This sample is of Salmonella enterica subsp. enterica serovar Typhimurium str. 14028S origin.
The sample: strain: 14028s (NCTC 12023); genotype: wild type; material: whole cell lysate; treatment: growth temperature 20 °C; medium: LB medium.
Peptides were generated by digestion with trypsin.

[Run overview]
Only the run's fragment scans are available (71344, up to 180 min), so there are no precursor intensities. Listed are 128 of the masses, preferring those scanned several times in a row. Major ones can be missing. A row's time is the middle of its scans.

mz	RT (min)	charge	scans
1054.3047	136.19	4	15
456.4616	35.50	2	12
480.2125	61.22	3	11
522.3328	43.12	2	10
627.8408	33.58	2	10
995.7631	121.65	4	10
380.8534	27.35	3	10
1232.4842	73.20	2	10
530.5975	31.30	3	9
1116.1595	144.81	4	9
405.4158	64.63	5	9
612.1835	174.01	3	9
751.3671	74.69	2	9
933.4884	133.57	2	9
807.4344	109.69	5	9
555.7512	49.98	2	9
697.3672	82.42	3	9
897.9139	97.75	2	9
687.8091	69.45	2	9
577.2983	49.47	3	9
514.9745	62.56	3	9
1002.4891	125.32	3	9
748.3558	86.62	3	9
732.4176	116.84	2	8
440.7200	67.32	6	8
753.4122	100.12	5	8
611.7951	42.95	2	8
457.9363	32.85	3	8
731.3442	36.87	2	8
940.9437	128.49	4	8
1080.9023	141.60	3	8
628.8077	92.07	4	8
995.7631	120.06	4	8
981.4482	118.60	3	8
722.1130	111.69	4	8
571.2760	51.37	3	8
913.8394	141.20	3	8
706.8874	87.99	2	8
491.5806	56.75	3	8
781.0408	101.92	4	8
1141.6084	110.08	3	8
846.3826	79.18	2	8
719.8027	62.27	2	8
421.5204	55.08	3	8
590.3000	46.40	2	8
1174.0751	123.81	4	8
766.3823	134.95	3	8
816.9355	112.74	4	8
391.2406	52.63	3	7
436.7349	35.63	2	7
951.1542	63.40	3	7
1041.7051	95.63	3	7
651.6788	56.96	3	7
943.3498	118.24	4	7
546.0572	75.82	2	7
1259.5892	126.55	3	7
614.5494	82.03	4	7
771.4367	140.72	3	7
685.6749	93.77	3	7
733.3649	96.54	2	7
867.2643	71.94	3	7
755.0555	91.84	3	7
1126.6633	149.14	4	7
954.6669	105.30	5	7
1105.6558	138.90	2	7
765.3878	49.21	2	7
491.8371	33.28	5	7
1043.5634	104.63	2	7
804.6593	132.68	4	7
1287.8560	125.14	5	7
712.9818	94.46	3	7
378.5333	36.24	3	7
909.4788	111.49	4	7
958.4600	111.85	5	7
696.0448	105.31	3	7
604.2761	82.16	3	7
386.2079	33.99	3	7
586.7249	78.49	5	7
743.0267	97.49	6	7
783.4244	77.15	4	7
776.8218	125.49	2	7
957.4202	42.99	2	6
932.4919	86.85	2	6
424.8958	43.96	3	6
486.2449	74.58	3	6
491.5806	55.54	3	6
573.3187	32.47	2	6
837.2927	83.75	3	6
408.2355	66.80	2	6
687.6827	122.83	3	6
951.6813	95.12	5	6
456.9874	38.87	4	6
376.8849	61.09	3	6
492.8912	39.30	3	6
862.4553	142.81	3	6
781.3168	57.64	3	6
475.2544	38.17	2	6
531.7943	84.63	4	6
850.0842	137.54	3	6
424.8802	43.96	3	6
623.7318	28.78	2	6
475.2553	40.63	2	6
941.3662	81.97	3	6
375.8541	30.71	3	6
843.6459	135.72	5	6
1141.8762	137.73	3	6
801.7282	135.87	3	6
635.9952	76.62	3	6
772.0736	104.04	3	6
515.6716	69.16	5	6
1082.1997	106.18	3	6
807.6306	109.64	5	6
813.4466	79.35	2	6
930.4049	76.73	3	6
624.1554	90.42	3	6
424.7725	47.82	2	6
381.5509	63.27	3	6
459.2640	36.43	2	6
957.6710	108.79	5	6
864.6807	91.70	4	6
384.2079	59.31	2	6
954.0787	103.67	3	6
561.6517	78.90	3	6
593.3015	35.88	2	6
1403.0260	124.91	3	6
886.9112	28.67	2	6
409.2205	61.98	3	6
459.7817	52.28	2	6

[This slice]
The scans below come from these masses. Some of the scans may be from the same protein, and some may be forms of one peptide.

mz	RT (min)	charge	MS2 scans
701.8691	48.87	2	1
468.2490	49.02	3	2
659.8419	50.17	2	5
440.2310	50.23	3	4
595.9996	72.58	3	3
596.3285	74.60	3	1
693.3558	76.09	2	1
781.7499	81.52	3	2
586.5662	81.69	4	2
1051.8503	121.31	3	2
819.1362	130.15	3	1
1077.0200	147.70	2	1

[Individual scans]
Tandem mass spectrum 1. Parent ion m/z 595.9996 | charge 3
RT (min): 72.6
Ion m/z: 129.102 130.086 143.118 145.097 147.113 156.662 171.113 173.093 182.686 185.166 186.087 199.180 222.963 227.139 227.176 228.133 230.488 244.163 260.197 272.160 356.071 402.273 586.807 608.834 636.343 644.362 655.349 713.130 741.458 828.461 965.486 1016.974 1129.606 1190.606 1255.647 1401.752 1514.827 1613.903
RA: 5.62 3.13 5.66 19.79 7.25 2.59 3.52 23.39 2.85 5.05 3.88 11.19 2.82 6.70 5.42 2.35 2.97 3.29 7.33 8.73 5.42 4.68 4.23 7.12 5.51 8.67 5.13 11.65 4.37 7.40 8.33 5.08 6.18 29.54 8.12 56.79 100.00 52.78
Ranking:
* TAVINAASGRQTVDAALK (fairly confident, 90%)
Protein: Maltose/maltodextrin-binding periplasmic protein (malE, P19576)
Peak identities: 129.102 -> y1-H2O, 130.086 -> y1-NH3, 143.118 -> internal AV-CO, 145.097 -> a2, 147.113 -> y1, 171.113 -> internal AV, 173.093 -> b2, 186.087 -> internal NA, 228.133 -> internal IN, 244.163 -> a3, 260.197 -> y2, 272.160 -> b3, 402.273 -> y4, 608.834 -> y12²⁺, 644.362 -> y13²⁺, 828.461 -> y8-NH3, 1401.752 -> y14, 1514.827 -> y15, 1613.903 -> y16

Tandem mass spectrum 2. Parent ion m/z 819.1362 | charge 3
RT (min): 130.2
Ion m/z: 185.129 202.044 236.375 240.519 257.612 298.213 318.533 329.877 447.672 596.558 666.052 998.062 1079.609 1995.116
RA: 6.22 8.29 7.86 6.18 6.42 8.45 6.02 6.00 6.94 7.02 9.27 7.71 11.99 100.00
Ranking:
* ALLYPLTEEELVGIVVNTGLRR (tentative, 60%)
* none of these (tentative, 40%)
Protein: HTH-type transcriptional repressor AllR (allR, Q8ZR86), if the peptide is right
Peak identities: 185.129 -> b2, 298.213 -> b3, 998.062 -> y18²⁺, 1079.609 -> y19²⁺, 1995.116 -> y18

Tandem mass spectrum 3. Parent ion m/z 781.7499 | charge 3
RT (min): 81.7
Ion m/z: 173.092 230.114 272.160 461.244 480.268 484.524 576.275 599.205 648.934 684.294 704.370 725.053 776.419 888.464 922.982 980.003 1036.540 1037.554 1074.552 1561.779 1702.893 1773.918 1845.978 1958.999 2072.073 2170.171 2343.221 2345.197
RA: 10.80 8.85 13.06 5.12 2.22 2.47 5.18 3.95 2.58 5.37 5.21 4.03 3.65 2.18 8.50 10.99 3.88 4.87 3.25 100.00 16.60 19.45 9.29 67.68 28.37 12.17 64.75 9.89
Against scan 1, the neutral mass is about 557.25 Da heavier. Shared peaks include scan 1's b2 and b3. Shifted by that mass, divided by the ion's charge: scan 1's y1 to 704.370 (y6 here), y13²⁺ to 922.982 (y18²⁺ here), y14 to 1958.999 (y19 here), y15 to 2072.073 (y20 here).
Ranking:
* TAVINAASGRQTVDAALKDAQSR (confident, 99%)
Protein: Maltose/maltodextrin-binding periplasmic protein (malE, P19576)
Peak identities: 173.092 -> b2, 230.114 -> internal QT, 272.160 -> b3, 461.244 -> y4, 480.268 -> y9²⁺, 576.275 -> y5, 704.370 -> y6, 922.982 -> y18²⁺, 980.003 -> y19²⁺, 1036.540 -> y20²⁺, 1074.552 -> y10, 1702.893 -> y16, 1773.918 -> y17, 1958.999 -> y19, 2072.073 -> y20, 2343.221 -> p

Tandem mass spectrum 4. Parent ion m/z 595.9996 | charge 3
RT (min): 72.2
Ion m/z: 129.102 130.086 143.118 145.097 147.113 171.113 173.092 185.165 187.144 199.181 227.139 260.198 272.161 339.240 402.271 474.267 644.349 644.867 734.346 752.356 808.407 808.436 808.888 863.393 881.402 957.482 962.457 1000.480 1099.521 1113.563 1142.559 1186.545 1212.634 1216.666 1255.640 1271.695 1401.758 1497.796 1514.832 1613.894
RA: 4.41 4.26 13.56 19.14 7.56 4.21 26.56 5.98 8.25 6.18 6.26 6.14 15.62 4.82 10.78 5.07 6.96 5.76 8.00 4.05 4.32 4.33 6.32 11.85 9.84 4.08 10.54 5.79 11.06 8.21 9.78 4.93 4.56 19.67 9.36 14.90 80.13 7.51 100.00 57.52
The same precursor as scan 1 and at about the same time. The peaks in common include scan 1's b3, y1, y2, y4, y13²⁺, y14, y15 and y16.
Ranking:
* TAVINAASGRQTVDAALK (fairly confident, 90%)
Protein: Maltose/maltodextrin-binding periplasmic protein (malE, P19576)
Peak identities: 129.102 -> y1-H2O, 130.086 -> y1-NH3, 143.118 -> internal AV-CO, 145.097 -> a2, 147.113 -> y1, 171.113 -> internal AV, 173.092 -> b2, 260.198 -> y2, 272.161 -> b3, 402.271 -> y4, 644.349 -> y13²⁺, 1216.666 -> y12, 1401.758 -> y14, 1497.796 -> y15-NH3, 1514.832 -> y15, 1613.894 -> y16

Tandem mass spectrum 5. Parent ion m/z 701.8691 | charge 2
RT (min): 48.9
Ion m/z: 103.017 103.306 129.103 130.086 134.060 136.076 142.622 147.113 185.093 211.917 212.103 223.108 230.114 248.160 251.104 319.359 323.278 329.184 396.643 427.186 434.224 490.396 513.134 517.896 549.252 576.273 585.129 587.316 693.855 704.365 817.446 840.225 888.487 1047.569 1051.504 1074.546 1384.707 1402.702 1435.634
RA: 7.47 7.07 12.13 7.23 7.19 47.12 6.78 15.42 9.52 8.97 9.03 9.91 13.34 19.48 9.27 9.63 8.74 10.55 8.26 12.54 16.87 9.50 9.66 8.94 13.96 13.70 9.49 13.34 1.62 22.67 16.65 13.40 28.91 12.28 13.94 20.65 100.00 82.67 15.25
Against scan 3, the neutral mass is about 940.50 Da lighter. The peaks in common include that scan's y5, y6 and y10.
Ranking:
* QTVDAALKDAQSR (confident, 99%)
Protein: Maltose/maltodextrin-binding periplasmic protein (malE, P19576)
Peak identities: 212.103 -> b2-H2O, 230.114 -> b2, 329.184 -> b3, 427.186 -> b4-NH3, 576.273 -> y5, 587.316 -> y11²⁺, 704.365 -> y6, 817.446 -> y7, 888.487 -> y8, 1074.546 -> y10

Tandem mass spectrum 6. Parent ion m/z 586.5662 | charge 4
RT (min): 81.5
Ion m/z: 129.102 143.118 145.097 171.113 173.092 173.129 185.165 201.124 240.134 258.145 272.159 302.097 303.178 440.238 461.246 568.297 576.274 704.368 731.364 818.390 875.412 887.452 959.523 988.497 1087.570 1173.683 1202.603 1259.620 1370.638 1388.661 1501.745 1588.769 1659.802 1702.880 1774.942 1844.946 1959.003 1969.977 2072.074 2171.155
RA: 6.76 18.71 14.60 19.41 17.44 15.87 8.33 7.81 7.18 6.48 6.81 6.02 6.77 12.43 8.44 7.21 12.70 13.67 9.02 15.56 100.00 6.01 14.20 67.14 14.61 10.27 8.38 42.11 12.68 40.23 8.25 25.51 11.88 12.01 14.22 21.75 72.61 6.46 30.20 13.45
Same neutral mass as scan 3, at another charge and at about the same time. The peaks in common include that scan's b2, b3, y4, y5, y6, y16, y19 and y20.
Ranking:
* TAVINAASGRQTVDAALKDAQSR (fairly confident, 90%)
Protein: Maltose/maltodextrin-binding periplasmic protein (malE, P19576)
Peak identities: 145.097 -> a2, 173.092 -> b2, 272.159 -> b3, 461.246 -> y4, 568.297 -> y16³⁺, 576.274 -> y5, 704.368 -> y6, 887.452 -> y17²⁺, 959.523 -> y9, 1702.880 -> y16, 1844.946 -> y18, 1959.003 -> y19, 2072.074 -> y20, 2171.155 -> y21
Probably mixed in: VASLEGDVLGSYQHGAR (3+), giving 171.113 -> b2, 258.145 -> b3, 303.178 -> y3, 440.238 -> y4, 818.390 -> y7, 875.412 -> y8, 988.497 -> y9, 1388.661 -> y13, 1501.745 -> y14, 1588.769 -> y15, 1659.802 -> y16

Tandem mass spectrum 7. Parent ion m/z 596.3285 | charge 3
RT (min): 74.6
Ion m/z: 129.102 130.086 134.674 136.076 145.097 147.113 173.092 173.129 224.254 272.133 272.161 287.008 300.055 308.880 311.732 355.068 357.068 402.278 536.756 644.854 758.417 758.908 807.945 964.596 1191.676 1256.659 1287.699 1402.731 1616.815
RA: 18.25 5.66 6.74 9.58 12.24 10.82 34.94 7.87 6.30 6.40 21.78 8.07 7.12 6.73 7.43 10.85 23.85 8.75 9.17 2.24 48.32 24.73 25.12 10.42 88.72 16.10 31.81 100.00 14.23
Compared with scan 1, this peptide measures about 0.99 Da heavier. Shared peaks include that scan's b2, b3 and y1. Shifted by that mass: that scan's y14 to 1402.731.
Ranking:
* TAVIN(deam)AASGRQTVDAALK (leaning, 80%)
* TAVINAASGRQ(deam)TVDAALK (doubtful, 5%)
* none of these (doubtful, 15%)
The fragments leave the site open.
Protein: Maltose/maltodextrin-binding periplasmic protein (malE, P19576)
Peak identities (first sequence): 129.102 -> y1-H2O, 130.086 -> y1-NH3, 145.097 -> a2, 147.113 -> y1, 173.092 -> b2, 272.161 -> b3, 758.417 -> y15²⁺, 807.945 -> y16²⁺, 1287.699 -> y13, 1402.731 -> y14

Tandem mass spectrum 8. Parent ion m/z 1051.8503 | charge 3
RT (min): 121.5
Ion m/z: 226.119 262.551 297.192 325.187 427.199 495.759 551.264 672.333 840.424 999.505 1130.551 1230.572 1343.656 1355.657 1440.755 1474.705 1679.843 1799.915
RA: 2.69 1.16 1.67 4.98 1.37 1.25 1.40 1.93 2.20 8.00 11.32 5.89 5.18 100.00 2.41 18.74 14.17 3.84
Ranking:
* IAATMDNAQKGEIMPNIPQMSAFWYAVR (fairly confident, 90%)
Protein: Maltose/maltodextrin-binding periplasmic protein (malE, P19576)
Peak identities: 226.119 -> internal PQ, 325.187 -> internal PNI, 551.264 -> b11²⁺, 672.333 -> b13²⁺, 840.424 -> y14²⁺, 999.505 -> y8, 1130.551 -> y9, 1230.572 -> b12, 1343.656 -> b13, 1355.657 -> y11, 1474.705 -> b14, 1679.843 -> y14

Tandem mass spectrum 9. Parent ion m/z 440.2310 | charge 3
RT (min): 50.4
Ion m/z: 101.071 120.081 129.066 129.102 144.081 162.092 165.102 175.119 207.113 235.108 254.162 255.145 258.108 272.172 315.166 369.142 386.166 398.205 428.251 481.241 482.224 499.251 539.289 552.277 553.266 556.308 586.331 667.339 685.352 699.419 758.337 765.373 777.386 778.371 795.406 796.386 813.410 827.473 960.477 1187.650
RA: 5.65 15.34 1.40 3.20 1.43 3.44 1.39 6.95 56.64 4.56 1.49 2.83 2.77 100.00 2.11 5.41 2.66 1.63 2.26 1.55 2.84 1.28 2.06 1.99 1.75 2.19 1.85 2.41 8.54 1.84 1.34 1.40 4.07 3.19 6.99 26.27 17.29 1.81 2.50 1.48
Ranking:
* SFQEQLAKDPR (confident, 99%)
Protein: Maltose/maltodextrin-binding periplasmic protein (malE, P19576)
Peak identities: 101.071 -> imm(Q), 120.081 -> imm(F), 175.119 -> y1, 207.113 -> a2, 235.108 -> b2, 254.162 -> y2-H2O, 255.145 -> y2-NH3, 258.108 -> internal QE, 272.172 -> y2, 315.166 -> internal AKD, 386.166 -> internal QEQ, 428.251 -> internal LAKD, 499.251 -> internal QEQL, 586.331 -> y5, 699.419 -> y6, 827.473 -> y7

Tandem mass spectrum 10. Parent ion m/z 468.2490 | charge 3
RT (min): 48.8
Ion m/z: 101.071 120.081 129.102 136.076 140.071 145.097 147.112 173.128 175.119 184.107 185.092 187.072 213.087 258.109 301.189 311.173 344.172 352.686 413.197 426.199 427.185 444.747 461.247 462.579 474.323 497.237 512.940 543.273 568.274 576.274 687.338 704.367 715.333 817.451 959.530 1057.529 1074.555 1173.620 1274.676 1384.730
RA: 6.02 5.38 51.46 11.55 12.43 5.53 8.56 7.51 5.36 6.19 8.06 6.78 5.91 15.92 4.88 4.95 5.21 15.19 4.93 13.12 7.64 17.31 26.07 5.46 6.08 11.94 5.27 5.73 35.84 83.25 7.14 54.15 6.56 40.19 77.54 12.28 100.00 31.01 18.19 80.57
Same neutral mass as scan 5, at another charge and at about the same time. Shared peaks include scan 5's y5, y6, y7 and y10.
Ranking:
* QTVDAALKDAQSR (confident, 99%)
Protein: Maltose/maltodextrin-binding periplasmic protein (malE, P19576)
Peak identities: 101.071 -> a1, 175.119 -> y1, 187.072 -> internal DA, 213.087 -> b2-NH3, 258.109 -> internal DAA, 301.189 -> a3, 311.173 -> b3-H2O, 344.172 -> y6-NH3²⁺, 352.686 -> y6²⁺, 426.199 -> b4-H2O, 427.185 -> b4-NH3, 444.747 -> y8²⁺, 461.247 -> y4, 462.579 -> p-NH3³⁺, 497.237 -> b5-H2O, 568.274 -> b6-H2O, 576.274 -> y5, 687.338 -> y6-NH3, 704.367 -> y6, 817.451 -> y7, 959.530 -> y9, 1057.529 -> y10-NH3, 1074.555 -> y10, 1173.620 -> y11, 1274.676 -> y12

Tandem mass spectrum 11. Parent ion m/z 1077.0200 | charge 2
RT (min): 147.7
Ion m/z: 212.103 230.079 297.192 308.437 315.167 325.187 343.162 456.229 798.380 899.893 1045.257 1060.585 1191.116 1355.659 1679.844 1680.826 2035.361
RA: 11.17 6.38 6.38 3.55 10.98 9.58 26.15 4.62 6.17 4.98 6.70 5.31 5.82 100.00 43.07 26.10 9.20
Ranking:
* (carb)-GEIMPNIPQMSAFWYAVR (doubtful, 35%)
* none of these (leaning, 65%)
Protein: Maltose/maltodextrin-binding periplasmic protein (malE, P19576), if the peptide is right
Peak identities: 212.103 -> internal PN, 230.079 -> b2, 315.167 -> a3, 325.187 -> internal PNI, 343.162 -> b3, 456.229 -> internal IMPN, 798.380 -> b7, 1355.659 -> y11, 1679.844 -> y14

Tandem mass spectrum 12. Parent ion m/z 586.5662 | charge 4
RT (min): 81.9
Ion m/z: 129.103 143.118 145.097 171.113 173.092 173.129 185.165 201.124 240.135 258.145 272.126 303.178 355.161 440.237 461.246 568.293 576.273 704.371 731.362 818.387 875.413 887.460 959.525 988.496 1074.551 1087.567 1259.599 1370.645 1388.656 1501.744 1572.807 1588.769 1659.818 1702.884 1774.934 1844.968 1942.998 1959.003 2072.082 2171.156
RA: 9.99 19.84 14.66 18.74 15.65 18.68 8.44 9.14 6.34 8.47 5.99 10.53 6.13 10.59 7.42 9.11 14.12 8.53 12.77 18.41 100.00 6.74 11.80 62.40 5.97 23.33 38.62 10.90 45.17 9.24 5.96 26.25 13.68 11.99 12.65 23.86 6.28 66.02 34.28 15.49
Same precursor as scan 6 and at about the same time. Recurring here: scan 6's y9, y16, y16³⁺, y17²⁺, y18, y19, y20 and y21.
Ranking:
* TAVINAASGRQTVDAALKDAQSR (confident, 99%)
Protein: Maltose/maltodextrin-binding periplasmic protein (malE, P19576)
Peak identities: 145.097 -> a2, 173.092 -> b2, 461.246 -> y4, 568.293 -> y16³⁺, 576.273 -> y5, 704.371 -> y6, 887.460 -> y17²⁺, 959.525 -> y9, 1074.551 -> y10, 1702.884 -> y16, 1844.968 -> y18, 1959.003 -> y19, 2072.082 -> y20, 2171.156 -> y21
Probably mixed in: VASLEGDVLGSYQHGAR (3+), giving 171.113 -> b2, 258.145 -> b3, 303.178 -> y3, 440.237 -> y4, 731.362 -> y6, 818.387 -> y7, 875.413 -> y8, 988.496 -> y9, 1087.567 -> y10, 1388.656 -> y13, 1501.744 -> y14, 1588.769 -> y15, 1659.818 -> y16

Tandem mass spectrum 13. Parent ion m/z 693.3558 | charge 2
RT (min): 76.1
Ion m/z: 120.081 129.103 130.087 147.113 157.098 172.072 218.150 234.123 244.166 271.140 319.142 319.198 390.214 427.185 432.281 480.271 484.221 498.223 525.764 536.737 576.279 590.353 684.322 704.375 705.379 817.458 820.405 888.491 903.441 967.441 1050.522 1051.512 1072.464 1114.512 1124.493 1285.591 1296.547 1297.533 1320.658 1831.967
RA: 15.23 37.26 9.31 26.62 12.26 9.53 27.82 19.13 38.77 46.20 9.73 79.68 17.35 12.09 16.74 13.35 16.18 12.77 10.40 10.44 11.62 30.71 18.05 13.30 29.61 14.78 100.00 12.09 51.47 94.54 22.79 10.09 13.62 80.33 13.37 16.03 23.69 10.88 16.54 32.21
Relative to scan 5, the neutral mass is about 17.03 Da lighter. The peaks in common include that scan's y5, y6, y7 and y8.
Ranking:
* (pyro)-QTVDAALKDAQSR (fairly confident, 90%)
Protein: Maltose/maltodextrin-binding periplasmic protein (malE, P19576)
Peak identities: 390.214 -> y3, 427.185 -> b4, 480.271 -> y9²⁺, 498.223 -> b5, 576.279 -> y5, 704.375 -> y6, 817.458 -> y7, 888.491 -> y8
Probably mixed in: VGNFM(ox)DDSAITAK (2+), giving 147.113 -> y1, 157.098 -> b2, 218.150 -> y2, 271.140 -> b3, 319.198 -> y3, 432.281 -> y4, 590.353 -> y6, 705.379 -> y7, 967.441 -> y9, 1114.512 -> y10

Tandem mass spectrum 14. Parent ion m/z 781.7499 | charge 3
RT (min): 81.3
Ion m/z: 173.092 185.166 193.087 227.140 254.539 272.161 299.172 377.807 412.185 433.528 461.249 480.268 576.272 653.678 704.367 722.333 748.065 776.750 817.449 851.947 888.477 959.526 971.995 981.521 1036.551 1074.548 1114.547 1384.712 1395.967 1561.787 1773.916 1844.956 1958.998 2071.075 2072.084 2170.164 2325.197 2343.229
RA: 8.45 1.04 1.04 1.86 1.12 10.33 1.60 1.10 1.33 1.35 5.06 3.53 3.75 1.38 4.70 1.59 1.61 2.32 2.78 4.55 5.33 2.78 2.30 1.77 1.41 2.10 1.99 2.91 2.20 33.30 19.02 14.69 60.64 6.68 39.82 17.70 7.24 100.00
Same precursor as scan 3 and at about the same time. The peaks in common include that scan's y5, y6, y9²⁺, y10, y17, y19, y20 and y20²⁺.
Ranking:
* TAVINAASGRQTVDAALKDAQSR (confident, 99%)
Protein: Maltose/maltodextrin-binding periplasmic protein (malE, P19576)
Peak identities: 173.092 -> b2, 272.161 -> b3, 299.172 -> internal INA, 461.249 -> y4, 480.268 -> y9²⁺, 576.272 -> y5, 704.367 -> y6, 748.065 -> y22³⁺, 817.449 -> y7, 851.947 -> y16²⁺, 888.477 -> y8, 959.526 -> y9, 1036.551 -> y20²⁺, 1074.548 -> y10, 1384.712 -> b14, 1773.916 -> y17, 1844.956 -> y18, 1958.998 -> y19, 2072.084 -> y20, 2343.229 -> p

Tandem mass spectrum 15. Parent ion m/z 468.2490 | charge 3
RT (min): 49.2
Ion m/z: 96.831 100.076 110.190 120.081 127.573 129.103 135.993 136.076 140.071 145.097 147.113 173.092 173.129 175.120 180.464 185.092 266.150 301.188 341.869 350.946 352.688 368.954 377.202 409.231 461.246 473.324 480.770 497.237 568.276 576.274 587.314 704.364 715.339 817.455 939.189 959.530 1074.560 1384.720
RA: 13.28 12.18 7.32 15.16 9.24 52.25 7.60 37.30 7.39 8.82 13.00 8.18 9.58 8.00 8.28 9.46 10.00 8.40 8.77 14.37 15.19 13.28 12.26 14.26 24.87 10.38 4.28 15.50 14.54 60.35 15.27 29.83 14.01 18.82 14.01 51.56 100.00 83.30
Same precursor as scan 10 and at about the same time. Recurring here: scan 10's y1, y4, y5, y6, y6²⁺, y7, y9 and y10.
Ranking:
* QTVDAALKDAQSR (confident, 99%)
Protein: Maltose/maltodextrin-binding periplasmic protein (malE, P19576)
Peak identities: 175.120 -> y1, 301.188 -> a3, 352.688 -> y6²⁺, 409.231 -> y7²⁺, 461.246 -> y4, 497.237 -> b5-H2O, 568.276 -> b6-H2O, 576.274 -> y5, 587.314 -> y11²⁺, 704.364 -> y6, 817.455 -> y7, 959.530 -> y9, 1074.560 -> y10

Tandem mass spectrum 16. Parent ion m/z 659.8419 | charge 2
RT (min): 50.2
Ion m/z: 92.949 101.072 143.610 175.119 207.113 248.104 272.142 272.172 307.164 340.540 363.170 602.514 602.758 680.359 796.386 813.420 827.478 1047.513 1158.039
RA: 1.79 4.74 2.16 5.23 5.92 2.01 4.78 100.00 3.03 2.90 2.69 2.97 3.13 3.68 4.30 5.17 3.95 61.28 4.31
The same neutral mass as scan 9, at another charge and at about the same time. Shared peaks include scan 9's y1, y2 and y7.
Ranking:
* SFQEQLAKDPR (fairly confident, 90%)
Protein: Maltose/maltodextrin-binding periplasmic protein (malE, P19576)
Peak identities: 101.072 -> imm(Q), 175.119 -> y1, 207.113 -> a2, 272.172 -> y2, 363.170 -> b3, 827.478 -> y7, 1047.513 -> b9

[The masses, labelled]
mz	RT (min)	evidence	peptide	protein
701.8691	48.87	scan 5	QTVDAALKDAQSR	malE
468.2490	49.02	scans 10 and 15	QTVDAALKDAQSR	malE
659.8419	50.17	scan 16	SFQEQLAKDPR	malE
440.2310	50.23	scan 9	SFQEQLAKDPR	malE
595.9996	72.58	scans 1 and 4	TAVINAASGRQTVDAALK	malE
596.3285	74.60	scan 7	TAVIN(deam)AASGRQTVDAALK (site uncertain)	malE
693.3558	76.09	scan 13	(pyro)-QTVDAALKDAQSR	malE
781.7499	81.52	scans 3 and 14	TAVINAASGRQTVDAALKDAQSR	malE
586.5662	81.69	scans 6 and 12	TAVINAASGRQTVDAALKDAQSR	malE
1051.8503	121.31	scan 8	IAATMDNAQKGEIMPNIPQMSAFWYAVR	malE
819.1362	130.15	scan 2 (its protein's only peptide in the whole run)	ALLYPLTEEELVGIVVNTGLRR (uncertain)	allR, if the peptide is right (rests on one peptide)
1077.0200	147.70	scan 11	(carb)-GEIMPNIPQMSAFWYAVR (only a guess)	malE, if the peptide is right

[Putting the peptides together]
- Scans 1, 3, 4, 5, 6, 7, 8, 9, 10, 12, 13, 14, 15 and 16: 5 peptides of Maltose/maltodextrin-binding periplasmic protein (malE, P19576). These scans cover residues 332-393 of its 396 residues. Scan 11 may belong here too.